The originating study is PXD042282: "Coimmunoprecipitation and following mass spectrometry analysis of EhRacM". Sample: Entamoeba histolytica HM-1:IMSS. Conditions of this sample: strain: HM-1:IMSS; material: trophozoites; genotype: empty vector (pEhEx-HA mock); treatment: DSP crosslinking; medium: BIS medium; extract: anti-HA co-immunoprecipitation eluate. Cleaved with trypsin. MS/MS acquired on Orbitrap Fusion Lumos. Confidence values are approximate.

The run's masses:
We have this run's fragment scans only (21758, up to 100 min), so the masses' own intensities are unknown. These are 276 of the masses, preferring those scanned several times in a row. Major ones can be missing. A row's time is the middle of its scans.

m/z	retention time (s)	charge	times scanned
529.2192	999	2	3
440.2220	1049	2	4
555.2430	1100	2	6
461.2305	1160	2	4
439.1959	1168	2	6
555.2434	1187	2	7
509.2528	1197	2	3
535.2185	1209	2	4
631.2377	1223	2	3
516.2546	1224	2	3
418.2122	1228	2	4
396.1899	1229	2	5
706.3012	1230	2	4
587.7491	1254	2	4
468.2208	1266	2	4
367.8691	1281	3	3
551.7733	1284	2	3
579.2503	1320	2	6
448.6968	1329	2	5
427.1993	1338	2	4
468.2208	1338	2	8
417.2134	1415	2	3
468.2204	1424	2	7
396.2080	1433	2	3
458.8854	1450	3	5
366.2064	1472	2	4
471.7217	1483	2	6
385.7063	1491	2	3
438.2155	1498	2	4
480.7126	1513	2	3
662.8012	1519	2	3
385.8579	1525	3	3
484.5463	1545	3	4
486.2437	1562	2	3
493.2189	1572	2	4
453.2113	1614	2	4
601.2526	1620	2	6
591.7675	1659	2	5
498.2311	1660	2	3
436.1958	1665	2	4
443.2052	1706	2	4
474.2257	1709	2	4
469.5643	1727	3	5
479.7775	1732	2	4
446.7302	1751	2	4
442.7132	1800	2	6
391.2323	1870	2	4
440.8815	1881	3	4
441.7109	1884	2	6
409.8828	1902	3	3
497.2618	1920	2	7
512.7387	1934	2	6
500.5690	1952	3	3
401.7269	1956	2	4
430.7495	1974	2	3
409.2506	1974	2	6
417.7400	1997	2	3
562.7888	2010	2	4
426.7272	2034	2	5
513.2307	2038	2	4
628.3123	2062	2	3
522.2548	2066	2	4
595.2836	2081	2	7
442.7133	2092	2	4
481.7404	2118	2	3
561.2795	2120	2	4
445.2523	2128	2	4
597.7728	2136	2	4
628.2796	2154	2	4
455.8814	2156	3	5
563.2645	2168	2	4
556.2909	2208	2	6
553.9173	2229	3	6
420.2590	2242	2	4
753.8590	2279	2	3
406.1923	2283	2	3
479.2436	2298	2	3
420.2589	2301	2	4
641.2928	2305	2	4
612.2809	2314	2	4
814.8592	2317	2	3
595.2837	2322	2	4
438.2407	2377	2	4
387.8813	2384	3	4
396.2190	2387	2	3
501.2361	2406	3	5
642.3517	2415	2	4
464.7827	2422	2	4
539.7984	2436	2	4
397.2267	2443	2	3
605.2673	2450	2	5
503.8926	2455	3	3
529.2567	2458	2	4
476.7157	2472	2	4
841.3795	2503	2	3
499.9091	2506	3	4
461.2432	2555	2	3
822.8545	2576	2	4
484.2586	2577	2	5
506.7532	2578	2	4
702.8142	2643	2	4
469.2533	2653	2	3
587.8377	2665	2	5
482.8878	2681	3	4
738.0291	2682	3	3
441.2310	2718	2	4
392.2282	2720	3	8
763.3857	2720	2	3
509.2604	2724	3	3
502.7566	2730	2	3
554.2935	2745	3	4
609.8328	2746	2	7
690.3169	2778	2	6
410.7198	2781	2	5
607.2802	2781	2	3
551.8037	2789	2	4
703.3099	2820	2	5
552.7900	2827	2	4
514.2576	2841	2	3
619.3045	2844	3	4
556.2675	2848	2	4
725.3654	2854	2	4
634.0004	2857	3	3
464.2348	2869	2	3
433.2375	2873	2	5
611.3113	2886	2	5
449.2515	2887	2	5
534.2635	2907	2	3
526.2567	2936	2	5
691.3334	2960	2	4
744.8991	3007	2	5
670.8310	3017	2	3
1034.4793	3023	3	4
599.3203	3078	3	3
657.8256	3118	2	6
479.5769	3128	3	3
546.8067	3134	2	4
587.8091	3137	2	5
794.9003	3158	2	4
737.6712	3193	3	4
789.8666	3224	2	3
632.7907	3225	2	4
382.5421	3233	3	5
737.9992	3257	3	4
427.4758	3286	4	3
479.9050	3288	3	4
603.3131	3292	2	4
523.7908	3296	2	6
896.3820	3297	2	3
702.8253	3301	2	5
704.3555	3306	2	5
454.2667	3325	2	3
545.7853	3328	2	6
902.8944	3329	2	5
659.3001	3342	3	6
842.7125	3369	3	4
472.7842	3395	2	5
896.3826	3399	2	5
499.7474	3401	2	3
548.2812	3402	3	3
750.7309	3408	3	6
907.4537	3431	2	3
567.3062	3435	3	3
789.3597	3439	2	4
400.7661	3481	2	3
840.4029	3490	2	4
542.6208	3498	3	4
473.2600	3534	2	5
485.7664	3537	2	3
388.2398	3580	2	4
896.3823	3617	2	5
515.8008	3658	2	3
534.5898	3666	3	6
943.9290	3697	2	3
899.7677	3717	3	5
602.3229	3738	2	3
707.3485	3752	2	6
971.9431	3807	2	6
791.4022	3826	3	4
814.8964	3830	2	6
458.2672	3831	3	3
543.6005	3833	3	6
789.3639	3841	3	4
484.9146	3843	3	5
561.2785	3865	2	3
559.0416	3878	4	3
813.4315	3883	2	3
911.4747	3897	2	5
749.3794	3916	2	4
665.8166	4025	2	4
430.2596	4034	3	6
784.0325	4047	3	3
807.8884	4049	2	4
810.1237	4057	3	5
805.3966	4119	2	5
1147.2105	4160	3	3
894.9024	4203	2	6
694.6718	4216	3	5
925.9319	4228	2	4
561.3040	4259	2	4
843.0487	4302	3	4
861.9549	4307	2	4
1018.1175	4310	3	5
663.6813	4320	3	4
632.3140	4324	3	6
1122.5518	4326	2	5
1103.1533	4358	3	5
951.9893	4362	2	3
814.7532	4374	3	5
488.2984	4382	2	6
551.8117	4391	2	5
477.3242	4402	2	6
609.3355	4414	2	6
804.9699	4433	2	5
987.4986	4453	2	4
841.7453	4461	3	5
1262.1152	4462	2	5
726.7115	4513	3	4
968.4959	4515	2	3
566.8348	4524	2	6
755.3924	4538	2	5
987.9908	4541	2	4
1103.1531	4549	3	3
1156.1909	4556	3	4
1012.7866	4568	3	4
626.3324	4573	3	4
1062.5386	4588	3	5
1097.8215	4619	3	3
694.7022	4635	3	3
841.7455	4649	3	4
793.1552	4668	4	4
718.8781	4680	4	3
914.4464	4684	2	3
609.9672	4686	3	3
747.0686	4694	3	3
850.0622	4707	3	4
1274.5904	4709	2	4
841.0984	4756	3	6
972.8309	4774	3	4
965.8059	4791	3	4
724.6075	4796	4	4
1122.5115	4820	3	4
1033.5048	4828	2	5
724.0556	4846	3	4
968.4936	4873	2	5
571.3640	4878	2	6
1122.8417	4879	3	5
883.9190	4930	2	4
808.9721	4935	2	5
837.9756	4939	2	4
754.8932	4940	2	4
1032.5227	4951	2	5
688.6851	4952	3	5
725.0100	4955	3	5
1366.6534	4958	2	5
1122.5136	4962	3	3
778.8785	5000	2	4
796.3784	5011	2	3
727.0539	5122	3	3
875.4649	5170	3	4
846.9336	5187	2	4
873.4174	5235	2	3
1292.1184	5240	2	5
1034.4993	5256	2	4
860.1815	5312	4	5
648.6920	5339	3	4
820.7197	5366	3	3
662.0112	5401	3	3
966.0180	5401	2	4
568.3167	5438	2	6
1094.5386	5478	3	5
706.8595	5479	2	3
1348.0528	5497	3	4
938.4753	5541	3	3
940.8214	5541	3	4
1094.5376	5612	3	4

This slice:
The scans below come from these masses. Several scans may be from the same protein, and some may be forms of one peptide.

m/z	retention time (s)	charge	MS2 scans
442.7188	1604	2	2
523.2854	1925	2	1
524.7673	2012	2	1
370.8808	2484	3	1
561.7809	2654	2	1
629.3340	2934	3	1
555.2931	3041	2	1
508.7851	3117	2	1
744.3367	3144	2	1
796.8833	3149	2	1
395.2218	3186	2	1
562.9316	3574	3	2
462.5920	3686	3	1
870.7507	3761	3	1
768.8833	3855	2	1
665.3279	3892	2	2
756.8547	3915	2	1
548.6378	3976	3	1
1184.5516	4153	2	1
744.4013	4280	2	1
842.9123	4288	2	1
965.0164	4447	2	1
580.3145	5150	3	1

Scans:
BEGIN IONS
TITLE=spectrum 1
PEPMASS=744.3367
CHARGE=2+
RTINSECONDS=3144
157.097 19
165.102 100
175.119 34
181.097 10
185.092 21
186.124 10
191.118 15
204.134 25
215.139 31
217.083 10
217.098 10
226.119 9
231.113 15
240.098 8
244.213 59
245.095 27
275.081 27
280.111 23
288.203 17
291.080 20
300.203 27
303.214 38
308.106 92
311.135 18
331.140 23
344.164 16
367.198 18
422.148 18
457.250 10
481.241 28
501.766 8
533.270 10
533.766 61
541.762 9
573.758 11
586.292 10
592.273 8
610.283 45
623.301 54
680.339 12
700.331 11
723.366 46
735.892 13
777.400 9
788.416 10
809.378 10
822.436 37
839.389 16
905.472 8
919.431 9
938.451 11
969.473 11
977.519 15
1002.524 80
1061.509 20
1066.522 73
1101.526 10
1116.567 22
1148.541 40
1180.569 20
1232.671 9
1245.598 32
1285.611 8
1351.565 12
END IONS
Peaks accounted for: 204.134 = y2, 367.198 = y3, 481.241 = y4, 610.283 = y5, 723.366 = y6, 822.436 = y7, 969.473 = y8, 1066.522 = y9, 533.766 = y9²⁺, 1180.569 = y10, 308.106 = b2, 422.148 = b3, 186.124 = y2-H2O, 592.273 = y5-H2O, 905.472 = y8-CH4SO, 1002.524 = y9-CH4SO, 501.766 = y9-CH4SO²⁺, 1116.567 = y10-CH4SO, 280.111 = a2, 344.164 = internal PM[+15.9949]V, 457.250 = internal PM[+15.9949]VI, 586.292 = internal PM[+15.9949]VIE, 700.331 = internal PM[+15.9949]VIEN
Best match: FC[+57.0215]NPM[+15.9949]VIENYGK [0.99]

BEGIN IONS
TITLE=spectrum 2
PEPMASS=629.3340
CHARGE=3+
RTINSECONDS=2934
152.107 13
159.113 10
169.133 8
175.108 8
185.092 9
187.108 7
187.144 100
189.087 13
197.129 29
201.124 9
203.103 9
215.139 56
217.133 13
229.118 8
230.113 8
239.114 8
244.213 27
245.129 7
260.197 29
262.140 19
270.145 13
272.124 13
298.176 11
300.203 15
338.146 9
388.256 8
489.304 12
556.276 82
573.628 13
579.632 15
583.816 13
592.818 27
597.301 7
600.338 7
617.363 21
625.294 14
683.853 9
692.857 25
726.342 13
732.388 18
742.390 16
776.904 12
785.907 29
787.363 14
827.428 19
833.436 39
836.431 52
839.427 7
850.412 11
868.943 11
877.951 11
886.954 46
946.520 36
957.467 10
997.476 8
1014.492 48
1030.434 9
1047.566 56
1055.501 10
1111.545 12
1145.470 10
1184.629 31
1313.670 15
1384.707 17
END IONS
Peaks accounted for: 260.197 = y2, 388.256 = y3, 489.304 = y4, 617.363 = y5, 732.388 = y6, 833.436 = y7, 946.520 = y8, 1047.566 = y9, 1184.629 = y10, 592.818 = y10²⁺, 1313.670 = y11, 1384.707 = y12, 692.857 = y12²⁺, 742.390 = y13²⁺, 785.907 = y14²⁺, 836.431 = y15²⁺, 886.954 = y16²⁺, 215.139 = b2, 839.427 = b8, 600.338 = y5-NH3, 583.816 = y10-H2O²⁺, 683.853 = y12-H2O²⁺, 776.904 = y14-H2O²⁺, 827.428 = y15-H2O²⁺, 877.951 = y16-H2O²⁺, 197.129 = b2-H2O, 298.176 = b3-H2O, 187.144 = a2, 159.113 = internal SV-CO, 175.108 = internal TT-CO, 185.092 = internal TT-H2O, 187.108 = internal SV, 189.087 = internal TS, 203.103 = internal TT, 230.113 = internal QT, 239.114 = internal HT, 338.146 = internal AEH
Best match: ITTSVAEHTLTDQTQIK [0.99]

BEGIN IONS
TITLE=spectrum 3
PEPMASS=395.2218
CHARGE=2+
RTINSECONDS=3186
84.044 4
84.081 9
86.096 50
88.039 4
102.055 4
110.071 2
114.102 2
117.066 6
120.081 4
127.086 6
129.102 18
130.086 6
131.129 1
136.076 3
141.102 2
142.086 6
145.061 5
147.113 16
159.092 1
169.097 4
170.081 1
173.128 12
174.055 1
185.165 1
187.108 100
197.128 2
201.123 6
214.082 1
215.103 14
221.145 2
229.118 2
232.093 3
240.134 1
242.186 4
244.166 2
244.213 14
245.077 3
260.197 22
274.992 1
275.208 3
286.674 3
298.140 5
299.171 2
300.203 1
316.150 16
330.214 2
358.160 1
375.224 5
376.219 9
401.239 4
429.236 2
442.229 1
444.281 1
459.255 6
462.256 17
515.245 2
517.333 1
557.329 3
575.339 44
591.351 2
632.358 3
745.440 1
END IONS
Peaks accounted for: 147.113 = y1, 260.197 = y2, 375.224 = y3, 462.256 = y4, 575.339 = y5, 215.103 = b2, 129.102 = y1-H2O, 130.086 = y1-NH3, 242.186 = y2-H2O, 557.329 = y5-H2O, 88.039 = a1, 187.108 = a2, 173.128 = internal LS-CO, 201.123 = internal LS, 229.118 = internal DL, 298.140 = internal LSD-H2O, 316.150 = internal LSD, 429.236 = internal LSDL, 84.081 = imm K-NH3, 86.096 = imm L/I
Best match: DVLSDLK [0.99]

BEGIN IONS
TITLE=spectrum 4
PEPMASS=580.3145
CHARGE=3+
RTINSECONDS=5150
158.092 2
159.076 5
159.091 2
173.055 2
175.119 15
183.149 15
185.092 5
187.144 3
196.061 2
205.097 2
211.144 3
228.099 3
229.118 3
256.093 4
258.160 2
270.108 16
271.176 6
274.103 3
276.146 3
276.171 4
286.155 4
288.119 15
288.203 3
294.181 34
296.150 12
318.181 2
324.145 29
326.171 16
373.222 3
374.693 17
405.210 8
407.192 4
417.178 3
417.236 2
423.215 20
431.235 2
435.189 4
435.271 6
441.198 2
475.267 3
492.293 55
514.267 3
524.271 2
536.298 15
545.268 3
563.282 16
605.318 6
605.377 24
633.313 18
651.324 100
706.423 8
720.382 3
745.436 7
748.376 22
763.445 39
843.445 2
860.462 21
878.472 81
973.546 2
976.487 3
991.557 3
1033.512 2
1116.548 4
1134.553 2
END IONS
Peaks accounted for: 175.119 = y1, 288.203 = y2, 435.271 = y3, 492.293 = y4, 605.377 = y5, 706.423 = y6, 763.445 = y7, 878.472 = y8, 991.557 = y9, 324.145 = b2, 423.215 = b3, 536.298 = b4, 651.324 = b5, 748.376 = b6, 374.693 = b6²⁺, 431.235 = b7²⁺, 976.487 = b8, 1033.512 = b9, 1134.553 = b10, 158.092 = y1-NH3, 271.176 = y2-NH3, 475.267 = y4-NH3, 745.436 = y7-H2O, 373.222 = y7-H2O²⁺, 860.462 = y8-H2O, 973.546 = y9-H2O, 633.313 = b5-H2O, 843.445 = b7-H2O, 1116.548 = b10-H2O, 296.150 = a2, 720.382 = a6, 159.076 = internal GT, 173.055 = internal DG, 183.149 = internal PI-CO, 205.097 = internal GF, 211.144 = internal PI, 229.118 = internal LD, 256.093 = internal DGT-H2O, 258.160 = internal WV-CO, 274.103 = internal DGT, 286.155 = internal WV, 318.181 = internal LGF, 326.171 = internal LDP, 441.198 = internal DPID, 514.267 = internal WVLD, 159.091 = imm W
Best match: HWVLDPIDGTLGFLR [0.99]

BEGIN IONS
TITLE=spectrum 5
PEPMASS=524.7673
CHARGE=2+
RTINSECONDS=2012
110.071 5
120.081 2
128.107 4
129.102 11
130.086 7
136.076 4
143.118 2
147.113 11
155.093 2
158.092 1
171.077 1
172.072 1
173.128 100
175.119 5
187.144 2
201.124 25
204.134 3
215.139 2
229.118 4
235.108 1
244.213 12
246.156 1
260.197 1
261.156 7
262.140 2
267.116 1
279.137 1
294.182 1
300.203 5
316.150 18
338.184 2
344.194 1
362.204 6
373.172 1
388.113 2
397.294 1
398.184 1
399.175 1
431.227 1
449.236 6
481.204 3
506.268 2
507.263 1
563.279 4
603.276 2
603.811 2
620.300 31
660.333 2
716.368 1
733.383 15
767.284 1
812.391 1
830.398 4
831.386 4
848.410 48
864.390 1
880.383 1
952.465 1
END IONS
Peaks accounted for: 147.113 = y1, 204.134 = y2, 261.156 = y3, 362.204 = y4, 449.236 = y5, 563.279 = y6, 620.300 = y7, 733.383 = y8, 848.410 = y9, 201.124 = b2, 316.150 = b3, 129.102 = y1-H2O, 130.086 = y1-NH3, 344.194 = y4-H2O, 431.227 = y5-H2O, 603.276 = y7-NH3, 830.398 = y9-H2O, 831.386 = y9-NH3, 173.128 = a2, 172.072 = internal GN, 229.118 = internal ID
Best match: SIDLGNSTGGK [0.99]

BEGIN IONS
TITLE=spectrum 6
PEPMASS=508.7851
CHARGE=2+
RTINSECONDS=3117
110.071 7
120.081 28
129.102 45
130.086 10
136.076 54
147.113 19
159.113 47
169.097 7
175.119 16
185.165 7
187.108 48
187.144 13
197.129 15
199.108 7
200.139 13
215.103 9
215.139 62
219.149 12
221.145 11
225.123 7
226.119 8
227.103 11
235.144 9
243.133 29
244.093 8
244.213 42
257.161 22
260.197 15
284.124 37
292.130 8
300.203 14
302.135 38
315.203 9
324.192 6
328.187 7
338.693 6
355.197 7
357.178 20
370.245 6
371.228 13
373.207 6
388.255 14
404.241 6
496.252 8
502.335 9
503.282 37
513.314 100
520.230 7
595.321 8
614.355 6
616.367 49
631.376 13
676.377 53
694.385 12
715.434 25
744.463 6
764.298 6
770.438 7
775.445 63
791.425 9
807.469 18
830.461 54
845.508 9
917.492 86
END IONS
Peaks accounted for: 147.113 = y1, 260.197 = y2, 388.255 = y3, 503.282 = y4, 616.367 = y5, 715.434 = y6, 830.461 = y7, 917.492 = y8, 187.108 = b2, 302.135 = b3, 129.102 = y1-H2O, 130.086 = y1-NH3, 370.245 = y3-H2O, 371.228 = y3-NH3, 169.097 = b2-H2O, 284.124 = b3-H2O, 159.113 = a2, 328.187 = internal DVI, 357.178 = internal IDQ
Best match: VSDVIDQLK [0.99]

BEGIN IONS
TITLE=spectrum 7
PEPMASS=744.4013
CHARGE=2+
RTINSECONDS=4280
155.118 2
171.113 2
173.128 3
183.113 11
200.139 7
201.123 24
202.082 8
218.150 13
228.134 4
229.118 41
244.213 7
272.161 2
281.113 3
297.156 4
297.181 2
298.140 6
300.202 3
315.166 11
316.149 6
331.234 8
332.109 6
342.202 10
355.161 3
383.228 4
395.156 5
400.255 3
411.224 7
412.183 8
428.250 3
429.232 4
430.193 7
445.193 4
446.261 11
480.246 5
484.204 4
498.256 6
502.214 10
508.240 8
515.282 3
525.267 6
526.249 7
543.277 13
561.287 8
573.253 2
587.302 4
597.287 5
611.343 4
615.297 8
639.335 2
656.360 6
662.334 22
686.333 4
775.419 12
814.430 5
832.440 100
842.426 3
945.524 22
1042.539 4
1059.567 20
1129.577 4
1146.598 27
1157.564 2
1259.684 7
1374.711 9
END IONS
Peaks accounted for: 218.150 = y2, 331.234 = y3, 446.261 = y4, 561.287 = y5, 662.334 = y6, 775.419 = y7, 832.440 = y8, 945.524 = y9, 1059.567 = y10, 1146.598 = y11, 1259.684 = y12, 1374.711 = y13, 229.118 = b2, 342.202 = b3, 429.232 = b4, 543.277 = b5, 656.360 = b6, 1042.539 = b10, 1157.564 = b11, 200.139 = y2-H2O, 428.250 = y4-H2O, 814.430 = y8-H2O, 1129.577 = y11-NH3, 411.224 = b4-H2O, 525.267 = b5-H2O, 526.249 = b5-NH3, 639.335 = b6-NH3, 201.123 = a2, 515.282 = a5, 171.113 = internal IG, 202.082 = internal SN, 228.134 = internal NI, 272.161 = internal GLT, 297.156 = internal LSN-H2O, 298.140 = internal DLS-H2O, 315.166 = internal LSN, 316.149 = internal DLS, 332.109 = internal TDD, 430.193 = internal DLSN, 445.193 = internal LTDD
Best match: IDLSNIGLTDDIAK [0.99]

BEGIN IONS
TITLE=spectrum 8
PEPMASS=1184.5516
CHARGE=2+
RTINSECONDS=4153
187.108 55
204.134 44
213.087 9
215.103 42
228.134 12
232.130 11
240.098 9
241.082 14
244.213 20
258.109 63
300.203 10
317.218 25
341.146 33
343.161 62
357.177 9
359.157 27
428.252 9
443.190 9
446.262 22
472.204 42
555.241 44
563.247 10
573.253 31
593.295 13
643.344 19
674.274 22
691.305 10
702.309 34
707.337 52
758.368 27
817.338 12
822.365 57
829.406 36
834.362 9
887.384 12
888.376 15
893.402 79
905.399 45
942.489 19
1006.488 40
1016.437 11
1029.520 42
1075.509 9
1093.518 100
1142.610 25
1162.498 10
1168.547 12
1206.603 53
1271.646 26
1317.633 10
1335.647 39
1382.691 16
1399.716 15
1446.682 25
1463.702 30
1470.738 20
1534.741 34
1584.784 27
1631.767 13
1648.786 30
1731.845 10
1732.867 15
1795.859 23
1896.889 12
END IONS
Peaks accounted for: 204.134 = y2, 317.218 = y3, 446.262 = y4, 593.295 = y5, 707.337 = y6, 822.365 = y7, 893.402 = y8, 1006.488 = y9, 1093.518 = y10, 1206.603 = y11, 1335.647 = y12, 1463.702 = y13, 1534.741 = y14, 1648.786 = y15, 1795.859 = y16, 1896.889 = y17, 215.103 = b2, 343.161 = b3, 472.204 = b4, 573.253 = b5, 834.362 = b7, 905.399 = b8, 1162.498 = b10, 428.252 = y4-H2O, 643.344 = y6-CH4SO, 758.368 = y7-CH4SO, 829.406 = y8-CH4SO, 942.489 = y9-CH4SO, 1029.520 = y10-CH4SO, 1075.509 = y10-H2O, 1142.610 = y11-CH4SO, 1271.646 = y12-CH4SO, 1317.633 = y12-H2O, 1446.682 = y13-NH3, 1470.738 = y14-CH4SO, 1584.784 = y15-CH4SO, 1631.767 = y15-NH3, 1731.845 = y16-CH4SO, 555.241 = b5-H2O, 702.309 = b6-H2O, 817.338 = b7-NH3, 887.384 = b8-H2O, 888.376 = b8-NH3, 1016.437 = b9-NH3, 187.108 = a2, 228.134 = internal VQ, 240.098 = internal QE-H2O, 258.109 = internal QE, 341.146 = internal QET-H2O, 357.177 = internal VQE, 359.157 = internal QET, 443.190 = internal NAQE
Best match: DVQETFNAQELSLADNM[+15.9949]ELGK [0.99]

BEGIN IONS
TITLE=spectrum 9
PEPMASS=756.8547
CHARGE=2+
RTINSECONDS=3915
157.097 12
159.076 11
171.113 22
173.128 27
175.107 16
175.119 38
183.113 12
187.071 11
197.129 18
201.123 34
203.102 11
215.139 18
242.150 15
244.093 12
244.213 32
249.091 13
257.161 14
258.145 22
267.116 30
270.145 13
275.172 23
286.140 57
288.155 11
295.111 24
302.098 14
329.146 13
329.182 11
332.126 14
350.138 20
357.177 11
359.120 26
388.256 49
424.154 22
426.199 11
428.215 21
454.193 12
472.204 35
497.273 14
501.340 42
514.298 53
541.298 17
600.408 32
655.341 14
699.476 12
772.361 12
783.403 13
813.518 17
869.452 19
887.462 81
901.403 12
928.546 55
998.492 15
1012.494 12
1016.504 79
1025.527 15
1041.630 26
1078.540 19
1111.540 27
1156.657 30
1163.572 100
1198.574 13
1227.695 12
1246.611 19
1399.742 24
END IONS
Peaks accounted for: 175.119 = y1, 514.298 = y4, 887.462 = y7, 1016.504 = y8, 1163.572 = y9, 203.102 = b2, 350.138 = b3, 497.273 = y4-NH3, 869.452 = y7-H2O, 998.492 = y8-H2O, 1246.611 = y10-CH4SO, 332.126 = b3-H2O, 175.107 = a2, 424.154 = internal M[+15.9949]FE
Best match: TTM[+15.9949]FEEPFPIER [0.99]
Apparently also in the isolation window: IGDADIDNVVILQK, 2+, precursor 756.92. Ions: 171.113 = b2, 275.172 = y2, 286.140 = b3, 357.177 = b4, 388.256 = y3, 472.204 = b5, 501.340 = y4, 600.408 = y5, 699.476 = y6, 813.518 = y7, 928.546 = y8, 1012.494 = b10, 1041.630 = y9, 1156.657 = y10, 1227.695 = y11, 1399.742 = y13

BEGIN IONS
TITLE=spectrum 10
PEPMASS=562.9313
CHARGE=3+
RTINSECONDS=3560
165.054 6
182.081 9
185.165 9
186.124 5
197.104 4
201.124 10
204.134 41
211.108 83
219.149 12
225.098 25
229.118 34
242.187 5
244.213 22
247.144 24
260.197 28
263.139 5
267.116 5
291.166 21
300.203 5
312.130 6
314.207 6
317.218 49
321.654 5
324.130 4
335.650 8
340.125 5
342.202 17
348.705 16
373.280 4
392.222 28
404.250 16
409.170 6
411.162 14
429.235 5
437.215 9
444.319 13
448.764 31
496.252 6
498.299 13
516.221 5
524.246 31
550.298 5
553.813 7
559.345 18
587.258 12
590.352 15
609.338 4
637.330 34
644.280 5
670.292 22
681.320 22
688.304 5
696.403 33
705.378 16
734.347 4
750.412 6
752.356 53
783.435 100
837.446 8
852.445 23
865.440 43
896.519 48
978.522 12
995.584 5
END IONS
Peaks accounted for: 204.134 = y2, 291.166 = y3, 404.250 = y4, 590.352 = y6, 705.378 = y7, 852.445 = y8, 225.098 = b2, 312.130 = b3, 516.221 = b5, 587.258 = b6, 688.304 = b7, 186.124 = y2-H2O, 670.292 = b7-H2O, 335.650 = b7-H2O²⁺, 409.170 = b8-H2O²⁺, 197.104 = a2
Best match: SHSFGATM[+15.9949]FDSVLSGK [0.99]

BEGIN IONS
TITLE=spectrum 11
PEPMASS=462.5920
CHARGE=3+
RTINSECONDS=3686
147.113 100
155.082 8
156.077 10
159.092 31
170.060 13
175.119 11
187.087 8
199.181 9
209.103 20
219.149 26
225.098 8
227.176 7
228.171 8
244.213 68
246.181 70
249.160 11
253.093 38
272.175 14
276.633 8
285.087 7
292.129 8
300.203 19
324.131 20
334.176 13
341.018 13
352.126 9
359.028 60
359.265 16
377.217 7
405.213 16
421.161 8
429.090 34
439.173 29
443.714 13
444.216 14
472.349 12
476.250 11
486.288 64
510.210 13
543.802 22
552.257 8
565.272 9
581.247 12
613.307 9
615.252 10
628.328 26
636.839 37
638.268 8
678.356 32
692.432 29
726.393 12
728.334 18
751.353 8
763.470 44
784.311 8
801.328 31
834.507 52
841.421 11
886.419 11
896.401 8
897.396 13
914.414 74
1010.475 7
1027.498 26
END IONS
Peaks accounted for: 147.113 = y1, 246.181 = y2, 359.265 = y3, 472.349 = y4, 692.432 = y6, 763.470 = y7, 834.507 = y8, 486.288 = y9²⁺, 543.802 = y10²⁺, 636.839 = y11²⁺, 552.257 = b4, 276.633 = b4²⁺, 751.353 = b7, 914.414 = b8, 1027.498 = b9, 228.171 = y2-H2O, 628.328 = y11-NH3²⁺, 896.401 = b8-H2O, 272.175 = a2, 886.419 = a8, 199.181 = internal LI-CO, 209.103 = internal HA, 225.098 = internal DH-CO, 227.176 = internal LI, 253.093 = internal DH, 292.129 = internal AGY, 324.131 = internal DHA, 334.176 = internal GYL, 405.213 = internal AGYL, 439.173 = internal WDH, 510.210 = internal WDHA, 159.092 = imm W
Best match: IWDHAAGYLIVK [0.99]

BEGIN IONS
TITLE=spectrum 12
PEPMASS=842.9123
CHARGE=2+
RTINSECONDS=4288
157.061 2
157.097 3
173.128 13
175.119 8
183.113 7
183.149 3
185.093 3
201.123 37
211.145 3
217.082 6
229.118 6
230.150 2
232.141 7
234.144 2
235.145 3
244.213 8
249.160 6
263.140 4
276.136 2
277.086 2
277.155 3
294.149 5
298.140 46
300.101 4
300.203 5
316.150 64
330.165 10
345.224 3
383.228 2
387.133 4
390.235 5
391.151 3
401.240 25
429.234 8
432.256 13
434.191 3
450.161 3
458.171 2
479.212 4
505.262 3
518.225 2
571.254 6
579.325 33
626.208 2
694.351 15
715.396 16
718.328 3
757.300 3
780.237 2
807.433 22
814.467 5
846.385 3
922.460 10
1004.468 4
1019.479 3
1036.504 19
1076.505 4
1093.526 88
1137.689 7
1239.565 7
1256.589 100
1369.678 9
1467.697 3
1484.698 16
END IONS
Peaks accounted for: 175.119 = y1, 232.141 = y2, 345.224 = y3, 432.256 = y4, 579.325 = y5, 694.351 = y6, 807.433 = y7, 922.460 = y8, 1036.504 = y9, 1093.526 = y10, 1256.589 = y11, 1369.678 = y12, 1484.698 = y13, 201.123 = b2, 316.150 = b3, 429.234 = b4, 1019.479 = y9-NH3, 1076.505 = y10-NH3, 1239.565 = y11-NH3, 183.113 = b2-H2O, 298.140 = b3-H2O, 173.128 = a2, 401.240 = a4, 217.082 = internal TD, 229.118 = internal DI, 249.160 = internal IY-CO, 277.155 = internal IY, 330.165 = internal TDI, 450.161 = internal YGND
Best match: VTDIYGNDLDFSLGR [0.99]

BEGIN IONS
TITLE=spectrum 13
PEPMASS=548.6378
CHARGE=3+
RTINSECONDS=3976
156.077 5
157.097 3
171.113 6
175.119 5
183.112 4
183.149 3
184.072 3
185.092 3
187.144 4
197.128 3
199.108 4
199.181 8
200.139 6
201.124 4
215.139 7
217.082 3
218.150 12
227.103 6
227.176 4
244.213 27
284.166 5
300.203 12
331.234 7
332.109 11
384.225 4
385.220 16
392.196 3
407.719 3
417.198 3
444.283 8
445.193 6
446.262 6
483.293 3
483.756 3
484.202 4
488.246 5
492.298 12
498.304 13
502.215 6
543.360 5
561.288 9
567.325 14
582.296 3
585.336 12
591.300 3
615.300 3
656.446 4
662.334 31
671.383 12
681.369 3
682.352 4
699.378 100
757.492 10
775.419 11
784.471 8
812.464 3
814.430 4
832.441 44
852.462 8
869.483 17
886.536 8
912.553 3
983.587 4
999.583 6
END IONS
Compared with scan 7, this peptide measures about 156.10 Da heavier. The peaks in common include scan 7's y2, y3, y4, y5, y6, y7 and y8. Shifted by that mass: that scan's b2 to 385.220 (b3 here), b3 to 498.304 (b4 here), b4 to 585.336 (b5 here), b5 to 699.378 (b6 here), b6 to 812.464 (b7 here).
Peaks accounted for: 218.150 = y2, 331.234 = y3, 446.262 = y4, 561.288 = y5, 662.334 = y6, 775.419 = y7, 832.441 = y8, 385.220 = b3, 498.304 = b4, 585.336 = b5, 699.378 = b6, 812.464 = b7, 869.483 = b8, 200.139 = y2-H2O, 201.124 = y2-NH3, 814.430 = y8-H2O, 407.719 = y8-H2O²⁺, 567.325 = b5-H2O, 284.166 = b5-H2O²⁺, 681.369 = b6-H2O, 682.352 = b6-NH3, 852.462 = b8-NH3, 671.383 = a6, 784.471 = a7, 171.113 = internal IG, 187.144 = internal LT-CO, 197.128 = internal LT-H2O, 215.139 = internal LT, 217.082 = internal TD, 332.109 = internal TDD, 445.193 = internal LTDD
Best match: RIDLSNIGLTDDIAK [0.99]

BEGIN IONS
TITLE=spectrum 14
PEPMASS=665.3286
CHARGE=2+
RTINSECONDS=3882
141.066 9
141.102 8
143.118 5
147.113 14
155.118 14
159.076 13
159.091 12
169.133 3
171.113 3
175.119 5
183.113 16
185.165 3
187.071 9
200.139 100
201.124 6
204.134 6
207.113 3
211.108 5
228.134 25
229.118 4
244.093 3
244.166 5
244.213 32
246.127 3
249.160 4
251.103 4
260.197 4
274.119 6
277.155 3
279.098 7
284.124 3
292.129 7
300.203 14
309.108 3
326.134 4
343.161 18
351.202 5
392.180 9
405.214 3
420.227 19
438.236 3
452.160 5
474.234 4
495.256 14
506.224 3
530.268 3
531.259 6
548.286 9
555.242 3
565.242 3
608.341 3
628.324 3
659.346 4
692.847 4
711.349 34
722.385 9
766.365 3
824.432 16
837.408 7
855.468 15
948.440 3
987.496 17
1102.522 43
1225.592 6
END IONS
Peaks accounted for: 147.113 = y1, 260.197 = y2, 420.227 = y3, 548.286 = y4, 711.349 = y5, 824.432 = y6, 987.496 = y7, 1102.522 = y8, 228.134 = b2, 343.161 = b3, 506.224 = b4, 531.259 = y4-NH3, 211.108 = b2-NH3, 326.134 = b3-NH3, 200.139 = a2, 201.124 = internal ID-CO, 229.118 = internal ID, 246.127 = internal C[+57.0215]L-CO, 249.160 = internal YI-CO, 251.103 = internal DY-CO, 274.119 = internal C[+57.0215]L, 277.155 = internal YI, 279.098 = internal DY, 292.129 = internal YQ, 392.180 = internal IDY, 405.214 = internal IYQ, 452.160 = internal YQC[+57.0215], 555.242 = internal DYIY, 565.242 = internal IYQC[+57.0215]
Best match: NIDYIYQC[+57.0215]LK [0.99]
Apparently also in the isolation window: GEDWKWDDQDGGIGSFGK, 3+, precursor 666.29. Ions: 187.071 = b2, 204.134 = y2, 351.202 = y3, 438.236 = y4, 495.256 = y5, 608.341 = y6, 722.385 = y8, 837.408 = y9

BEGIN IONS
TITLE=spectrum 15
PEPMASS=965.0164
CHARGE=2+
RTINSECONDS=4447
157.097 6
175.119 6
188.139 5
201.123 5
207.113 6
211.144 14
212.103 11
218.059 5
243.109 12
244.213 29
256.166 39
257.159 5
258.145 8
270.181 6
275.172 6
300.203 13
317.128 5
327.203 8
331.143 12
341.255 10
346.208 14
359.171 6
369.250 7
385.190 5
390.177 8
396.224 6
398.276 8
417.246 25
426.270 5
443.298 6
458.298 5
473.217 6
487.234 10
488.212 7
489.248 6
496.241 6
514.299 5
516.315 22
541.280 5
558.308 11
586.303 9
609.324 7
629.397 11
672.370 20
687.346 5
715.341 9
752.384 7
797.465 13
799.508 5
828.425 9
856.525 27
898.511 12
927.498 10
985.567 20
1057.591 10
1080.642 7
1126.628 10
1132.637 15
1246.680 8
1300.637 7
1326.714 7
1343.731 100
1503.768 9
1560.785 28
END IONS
Peaks accounted for: 275.172 = y2, 346.208 = y3, 417.246 = y4, 516.315 = y5, 629.397 = y6, 799.508 = y8, 856.525 = y9, 985.567 = y10, 1132.637 = y11, 1246.680 = y12, 1343.731 = y13, 672.370 = y13²⁺, 1503.768 = y14, 752.384 = y14²⁺, 1560.785 = y15, 157.097 = b2, 256.166 = b3, 369.250 = b4, 426.270 = b5, 586.303 = b6, 1300.637 = b13, 257.159 = y2-H2O, 258.145 = y2-NH3, 558.308 = y11-NH3²⁺, 1326.714 = y13-NH3, 828.425 = y16-H2O²⁺, 341.255 = a4, 398.276 = a5, 212.103 = internal PN, 218.059 = internal GC[+57.0215], 270.181 = internal GVL, 327.203 = internal GVLG, 331.143 = internal LGC[+57.0215], 359.171 = internal PNF, 488.212 = internal PNFE
Best match: VGVLGC[+57.0215]PNFEGGLIVAAQK [0.99]

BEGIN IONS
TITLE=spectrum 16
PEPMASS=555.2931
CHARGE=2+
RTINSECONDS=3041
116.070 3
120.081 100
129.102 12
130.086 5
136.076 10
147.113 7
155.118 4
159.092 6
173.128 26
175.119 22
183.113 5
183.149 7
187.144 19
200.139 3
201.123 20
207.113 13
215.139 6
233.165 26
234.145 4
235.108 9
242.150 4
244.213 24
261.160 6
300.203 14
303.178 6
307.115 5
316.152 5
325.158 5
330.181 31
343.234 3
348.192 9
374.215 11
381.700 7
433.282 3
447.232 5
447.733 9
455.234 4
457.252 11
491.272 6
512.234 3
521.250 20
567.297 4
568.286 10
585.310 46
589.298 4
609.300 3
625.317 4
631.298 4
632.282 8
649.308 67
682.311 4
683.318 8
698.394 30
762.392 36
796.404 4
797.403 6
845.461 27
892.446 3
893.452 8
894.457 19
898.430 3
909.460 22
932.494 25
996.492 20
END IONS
Peaks accounted for: 175.119 = y1, 303.178 = y2, 374.215 = y3, 521.250 = y4, 649.308 = y5, 325.158 = y5²⁺, 762.392 = y6, 381.700 = y6²⁺, 909.460 = y7, 455.234 = y7²⁺, 996.492 = y8, 201.123 = b2, 348.192 = b3, 457.252 = y4-CH4SO, 585.310 = y5-CH4SO, 632.282 = y5-NH3, 698.394 = y6-CH4SO, 845.461 = y7-CH4SO, 932.494 = y8-CH4SO, 183.113 = b2-H2O, 330.181 = b3-H2O, 173.128 = a2, 207.113 = internal SF-CO, 233.165 = internal FI-CO, 235.108 = internal SF, 242.150 = internal IQ, 261.160 = internal FI, 120.081 = imm F
Best match: LSFIQM[+15.9949]AQR [0.99]

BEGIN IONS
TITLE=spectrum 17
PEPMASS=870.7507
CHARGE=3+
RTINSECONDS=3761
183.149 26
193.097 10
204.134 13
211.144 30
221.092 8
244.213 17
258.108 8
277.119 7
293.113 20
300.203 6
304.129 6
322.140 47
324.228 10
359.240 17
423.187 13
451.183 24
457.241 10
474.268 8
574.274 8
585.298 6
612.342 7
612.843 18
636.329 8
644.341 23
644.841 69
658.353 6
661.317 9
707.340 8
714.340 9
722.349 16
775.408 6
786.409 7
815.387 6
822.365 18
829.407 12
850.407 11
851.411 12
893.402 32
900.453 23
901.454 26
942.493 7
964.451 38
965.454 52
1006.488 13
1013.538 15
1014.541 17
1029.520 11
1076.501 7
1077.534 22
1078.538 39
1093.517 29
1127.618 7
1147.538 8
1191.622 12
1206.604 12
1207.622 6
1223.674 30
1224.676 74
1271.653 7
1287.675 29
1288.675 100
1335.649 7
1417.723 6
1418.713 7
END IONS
Compared with scan 8, the neutral mass is about 242.14 Da heavier. Recurring here: scan 8's y2, y6, y7, y8, y9, y10, y11 and y12. Shifted by that mass: that scan's b2 to 457.241 (b5 here), b3 to 585.298 (b6 here), b4 to 714.340 (b7 here), b5 to 815.387 (b8 here), b7 to 1076.501 (b10 here).
Peaks accounted for: 204.134 = y2, 707.340 = y6, 822.365 = y7, 893.402 = y8, 1006.488 = y9, 1093.517 = y10, 1206.604 = y11, 1335.649 = y12, 457.241 = b5, 585.298 = b6, 714.340 = b7, 815.387 = b8, 1076.501 = b10, 1147.538 = b11, 574.274 = b11²⁺, 829.407 = y8-CH4SO, 942.493 = y9-CH4SO, 1029.520 = y10-CH4SO, 1271.653 = y12-CH4SO
Best match: GGKDVQETFNAQELSLADNM[+15.9949]ELGK [0.99]
Apparently also in the isolation window: TGYEPLLNQTM[+15.9949]DAIR, 2+, precursor 869.43. Ions: 322.140 = b3, 359.240 = y3, 451.183 = b4, 474.268 = y4, 661.317 = b6, 722.349 = y6, 850.407 = y7, 964.451 = y8, 1077.534 = y9, 1287.675 = y11

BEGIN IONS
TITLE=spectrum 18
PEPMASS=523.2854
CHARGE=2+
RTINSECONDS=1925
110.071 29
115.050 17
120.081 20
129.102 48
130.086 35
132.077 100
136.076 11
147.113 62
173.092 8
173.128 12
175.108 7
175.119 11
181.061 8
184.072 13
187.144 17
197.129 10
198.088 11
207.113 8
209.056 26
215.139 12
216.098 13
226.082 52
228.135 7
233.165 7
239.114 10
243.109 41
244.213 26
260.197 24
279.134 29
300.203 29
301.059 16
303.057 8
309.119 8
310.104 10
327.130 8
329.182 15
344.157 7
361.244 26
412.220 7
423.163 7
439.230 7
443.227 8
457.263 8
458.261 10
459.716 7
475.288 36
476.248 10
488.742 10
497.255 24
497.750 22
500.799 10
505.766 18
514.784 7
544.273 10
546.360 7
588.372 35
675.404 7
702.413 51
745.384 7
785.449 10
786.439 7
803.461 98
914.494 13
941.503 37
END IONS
Peaks accounted for: 147.113 = y1, 260.197 = y2, 361.244 = y3, 475.288 = y4, 588.372 = y5, 702.413 = y6, 803.461 = y7, 243.109 = b2, 344.157 = b3, 129.102 = y1-H2O, 130.086 = y1-NH3, 458.261 = y4-NH3, 785.449 = y7-H2O, 786.439 = y7-NH3, 914.494 = y8-NH3, 457.263 = y8-H2O²⁺, 226.082 = b2-NH3, 327.130 = b3-NH3, 187.144 = internal TL-CO, 197.129 = internal TL-H2O, 198.088 = internal TN-H2O, 215.139 = internal TL, 216.098 = internal TN, 228.135 = internal NL, 329.182 = internal TNL, 443.227 = internal TNLN
Best match: NQTNLNTLK [0.99]

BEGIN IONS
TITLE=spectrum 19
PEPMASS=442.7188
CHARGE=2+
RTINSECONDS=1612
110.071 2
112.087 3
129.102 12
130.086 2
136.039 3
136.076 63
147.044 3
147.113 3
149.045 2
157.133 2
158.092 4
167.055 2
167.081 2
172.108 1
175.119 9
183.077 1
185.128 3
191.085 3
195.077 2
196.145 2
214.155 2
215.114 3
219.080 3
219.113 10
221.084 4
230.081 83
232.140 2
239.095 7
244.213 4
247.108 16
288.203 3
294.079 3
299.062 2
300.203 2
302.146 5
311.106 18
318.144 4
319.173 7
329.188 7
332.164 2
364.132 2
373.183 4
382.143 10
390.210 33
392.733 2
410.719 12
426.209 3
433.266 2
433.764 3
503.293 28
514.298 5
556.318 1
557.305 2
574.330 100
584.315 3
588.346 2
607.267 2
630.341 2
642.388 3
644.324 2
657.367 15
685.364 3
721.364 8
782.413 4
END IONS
Peaks accounted for: 175.119 = y1, 232.140 = y2, 319.173 = y3, 390.210 = y4, 503.293 = y5, 574.330 = y6, 721.364 = y7, 311.106 = b2, 382.143 = b3, 158.092 = y1-NH3, 215.114 = y2-NH3, 302.146 = y3-NH3, 373.183 = y4-NH3, 556.318 = y6-H2O, 557.305 = y6-NH3, 657.367 = y7-CH4SO, 247.108 = b2-CH4SO, 318.144 = b3-CH4SO, 364.132 = b3-H2O, 410.719 = precursor-CH4SO²⁺, 157.133 = internal AI-CO, 185.128 = internal AI, 191.085 = internal M[+15.9949]A-CO, 219.080 = internal M[+15.9949]A, 332.164 = internal M[+15.9949]AI, 112.087 = imm R-NH3, 136.076 = imm Y
Best match: YM[+15.9949]AIASGR [0.99]

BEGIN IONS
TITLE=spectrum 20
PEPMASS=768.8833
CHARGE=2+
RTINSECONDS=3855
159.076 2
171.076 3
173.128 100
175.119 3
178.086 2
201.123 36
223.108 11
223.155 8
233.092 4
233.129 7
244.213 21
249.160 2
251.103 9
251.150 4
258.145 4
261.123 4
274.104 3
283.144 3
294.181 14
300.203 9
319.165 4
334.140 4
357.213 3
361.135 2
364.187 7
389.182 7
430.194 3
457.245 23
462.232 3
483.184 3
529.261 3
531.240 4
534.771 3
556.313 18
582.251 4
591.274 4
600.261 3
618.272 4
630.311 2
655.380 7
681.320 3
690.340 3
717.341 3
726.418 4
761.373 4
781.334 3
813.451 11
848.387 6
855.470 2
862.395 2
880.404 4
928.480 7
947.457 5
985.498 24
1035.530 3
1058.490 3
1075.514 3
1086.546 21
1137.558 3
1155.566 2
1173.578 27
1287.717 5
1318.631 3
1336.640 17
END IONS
Peaks accounted for: 294.181 = y2, 457.245 = y3, 556.313 = y4, 655.380 = y5, 726.418 = y6, 813.451 = y7, 928.480 = y8, 985.498 = y9, 1086.546 = y10, 1173.578 = y11, 1336.640 = y12, 201.123 = b2, 364.187 = b3, 534.771 = y10-H2O²⁺, 1155.566 = y11-H2O, 1318.631 = y12-H2O, 591.274 = b6-H2O, 173.128 = a2, 159.076 = internal TG, 223.108 = internal YS-CO, 233.092 = internal YS-H2O, 251.103 = internal YS, 258.145 = internal SAV, 274.104 = internal TGD, 357.213 = internal SAVV, 361.135 = internal STGD
Best match: SIYSTGDSAVVYFK [0.99]

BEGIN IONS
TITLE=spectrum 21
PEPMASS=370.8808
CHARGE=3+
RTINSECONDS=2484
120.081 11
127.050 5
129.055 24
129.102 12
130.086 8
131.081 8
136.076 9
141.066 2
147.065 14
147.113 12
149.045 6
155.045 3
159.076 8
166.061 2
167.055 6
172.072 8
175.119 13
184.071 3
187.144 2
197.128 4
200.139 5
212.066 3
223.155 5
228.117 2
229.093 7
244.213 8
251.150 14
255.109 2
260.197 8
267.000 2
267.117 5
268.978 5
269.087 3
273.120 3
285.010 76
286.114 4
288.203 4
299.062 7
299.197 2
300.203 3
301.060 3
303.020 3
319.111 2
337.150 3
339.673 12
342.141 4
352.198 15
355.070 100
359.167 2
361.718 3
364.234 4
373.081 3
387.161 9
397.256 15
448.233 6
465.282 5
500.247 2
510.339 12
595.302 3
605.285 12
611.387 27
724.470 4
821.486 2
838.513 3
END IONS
Peaks accounted for: 147.113 = y1, 260.197 = y2, 397.256 = y3, 510.339 = y4, 611.387 = y5, 724.470 = y6, 838.513 = y7, 159.076 = b2, 273.120 = b3, 387.161 = b4, 500.247 = b5, 129.102 = y1-H2O, 130.086 = y1-NH3, 821.486 = y7-NH3, 141.066 = b2-H2O, 255.109 = b3-H2O, 131.081 = a2, 359.167 = a4, 286.114 = internal GNN, 352.198 = internal TLH, 364.234 = internal LHL, 465.282 = internal ITLH
Best match: TGNNITLHLK [0.99]

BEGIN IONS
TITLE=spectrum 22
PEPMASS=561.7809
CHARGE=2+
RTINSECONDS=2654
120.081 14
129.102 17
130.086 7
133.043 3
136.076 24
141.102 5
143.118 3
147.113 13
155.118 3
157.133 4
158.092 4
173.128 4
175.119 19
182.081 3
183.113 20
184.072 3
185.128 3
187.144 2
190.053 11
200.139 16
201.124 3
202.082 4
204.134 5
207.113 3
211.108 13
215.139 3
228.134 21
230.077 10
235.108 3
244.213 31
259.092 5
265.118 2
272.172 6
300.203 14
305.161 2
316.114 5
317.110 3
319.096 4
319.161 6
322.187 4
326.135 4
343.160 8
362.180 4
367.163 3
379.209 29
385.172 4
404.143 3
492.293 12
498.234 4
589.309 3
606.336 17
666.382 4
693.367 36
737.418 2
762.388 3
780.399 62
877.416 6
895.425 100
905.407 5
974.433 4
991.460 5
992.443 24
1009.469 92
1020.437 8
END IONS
Peaks accounted for: 175.119 = y1, 322.187 = y2, 379.209 = y3, 492.293 = y4, 606.336 = y5, 693.367 = y6, 780.399 = y7, 895.425 = y8, 1009.469 = y9, 228.134 = b2, 343.160 = b3, 158.092 = y1-NH3, 305.161 = y2-NH3, 362.180 = y3-NH3, 589.309 = y5-NH3, 762.388 = y7-H2O, 877.416 = y8-H2O, 991.460 = y9-H2O, 992.443 = y9-NH3, 211.108 = b2-NH3, 326.135 = b3-NH3, 200.139 = a2, 184.072 = internal SN-H2O, 202.082 = internal SN, 230.077 = internal ND, 317.110 = internal NDS, 404.143 = internal NDSS, 120.081 = imm F
Best match: INDSSNLGFR [0.99]

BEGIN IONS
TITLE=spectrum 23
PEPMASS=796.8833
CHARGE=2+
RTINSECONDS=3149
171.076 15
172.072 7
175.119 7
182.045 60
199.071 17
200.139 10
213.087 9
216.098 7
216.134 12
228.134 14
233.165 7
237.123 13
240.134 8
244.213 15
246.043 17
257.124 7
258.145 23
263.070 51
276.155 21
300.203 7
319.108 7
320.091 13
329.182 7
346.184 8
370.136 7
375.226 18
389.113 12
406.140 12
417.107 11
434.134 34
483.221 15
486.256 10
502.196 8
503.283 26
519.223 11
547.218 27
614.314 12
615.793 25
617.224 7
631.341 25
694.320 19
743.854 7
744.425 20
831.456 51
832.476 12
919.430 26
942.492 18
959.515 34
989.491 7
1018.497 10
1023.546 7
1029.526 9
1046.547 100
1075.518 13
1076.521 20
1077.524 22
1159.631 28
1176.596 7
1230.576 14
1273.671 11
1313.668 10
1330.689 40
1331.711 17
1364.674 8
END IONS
Peaks accounted for: 276.155 = y2, 375.226 = y3, 503.283 = y4, 631.341 = y5, 744.425 = y6, 831.456 = y7, 959.515 = y8, 1046.547 = y9, 1159.631 = y10, 1273.671 = y11, 1330.689 = y12, 263.070 = b2, 320.091 = b3, 434.134 = b4, 547.218 = b5, 258.145 = y2-H2O, 486.256 = y4-NH3, 614.314 = y5-NH3, 942.492 = y8-NH3, 1029.526 = y9-NH3, 1313.668 = y12-NH3, 199.071 = b2-CH4SO, 370.136 = b4-CH4SO, 417.107 = b4-NH3, 483.221 = b5-CH4SO, 617.224 = b6-NH3, 406.140 = a4, 519.223 = a5, 172.072 = internal GN, 200.139 = internal NL-CO, 216.098 = internal SQ, 228.134 = internal NL, 257.124 = internal QQ, 319.108 = internal M[+15.9949]GN, 329.182 = internal LSQ
Best match: DM[+15.9949]GNLSQSLQQVEK [0.99]

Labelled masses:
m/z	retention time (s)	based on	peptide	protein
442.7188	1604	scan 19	YM[+15.9949]AIASGR	EHI_193350
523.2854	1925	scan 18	NQTNLNTLK	Leucine-rich repeat containing protein (C4M553)
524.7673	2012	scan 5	SIDLGNSTGGK	EHI_193350
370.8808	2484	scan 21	TGNNITLHLK	Leucine-rich repeat containing protein (C4M553)
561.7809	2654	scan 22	INDSSNLGFR	Leucine-rich repeat containing protein (C4M553)
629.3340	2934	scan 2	ITTSVAEHTLTDQTQIK	EHI_193350
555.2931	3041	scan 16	LSFIQM[+15.9949]AQR	Leucine-rich repeat containing protein (C4M553)
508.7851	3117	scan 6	VSDVIDQLK	Leucine-rich repeat containing protein (C4M553)
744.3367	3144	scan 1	FC[+57.0215]NPM[+15.9949]VIENYGK	Leucine-rich repeat containing protein (C4M553)
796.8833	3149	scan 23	DM[+15.9949]GNLSQSLQQVEK	Leucine-rich repeat containing protein (C4M553)
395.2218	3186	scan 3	DVLSDLK	EHI_193350
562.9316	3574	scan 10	SHSFGATM[+15.9949]FDSVLSGK	Leucine-rich repeat containing protein (C4M553)
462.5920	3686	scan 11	IWDHAAGYLIVK	EHI_193350
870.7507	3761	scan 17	GGKDVQETFNAQELSLADNM[+15.9949]ELGK	Leucine-rich repeat containing protein (C4M553)
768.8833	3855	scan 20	SIYSTGDSAVVYFK	Leucine-rich repeat containing protein (C4M553)
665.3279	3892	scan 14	NIDYIYQC[+57.0215]LK	Leucine-rich repeat containing protein (C4M553)
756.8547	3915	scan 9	TTM[+15.9949]FEEPFPIER	Leucine-rich repeat containing protein (C4M553)
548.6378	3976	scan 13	RIDLSNIGLTDDIAK	Leucine-rich repeat containing protein (C4M553)
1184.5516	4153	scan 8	DVQETFNAQELSLADNM[+15.9949]ELGK	Leucine-rich repeat containing protein (C4M553)
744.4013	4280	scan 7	IDLSNIGLTDDIAK	Leucine-rich repeat containing protein (C4M553)
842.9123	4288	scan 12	VTDIYGNDLDFSLGR	EHI_193350
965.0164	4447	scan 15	VGVLGC[+57.0215]PNFEGGLIVAAQK	EHI_193350
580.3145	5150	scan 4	HWVLDPIDGTLGFLR	EHI_193350

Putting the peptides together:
- Scans 1, 6, 7, 8, 9, 10, 13, 14, 16, 17, 18, 20, 21, 22 and 23: 15 peptides of Leucine-rich repeat containing protein (EHI_177990, C4M553). These scans cover residues 35-58, 77-85, 122-131, 149-170, 201-212, 228-261, 293-306, 438-461 and 481-495 of its 883 residues.
- Scans 2, 3, 4, 5, 11, 12, 15 and 19: 8 peptides of 3',5'-bisphosphate nucleotidase (EHI_193350, C4M4T9). These scans cover residues 20-36, 101-111, 114-128, 146-164, 231-238, 255-266, 272-286 and 311-317 of its 317 residues.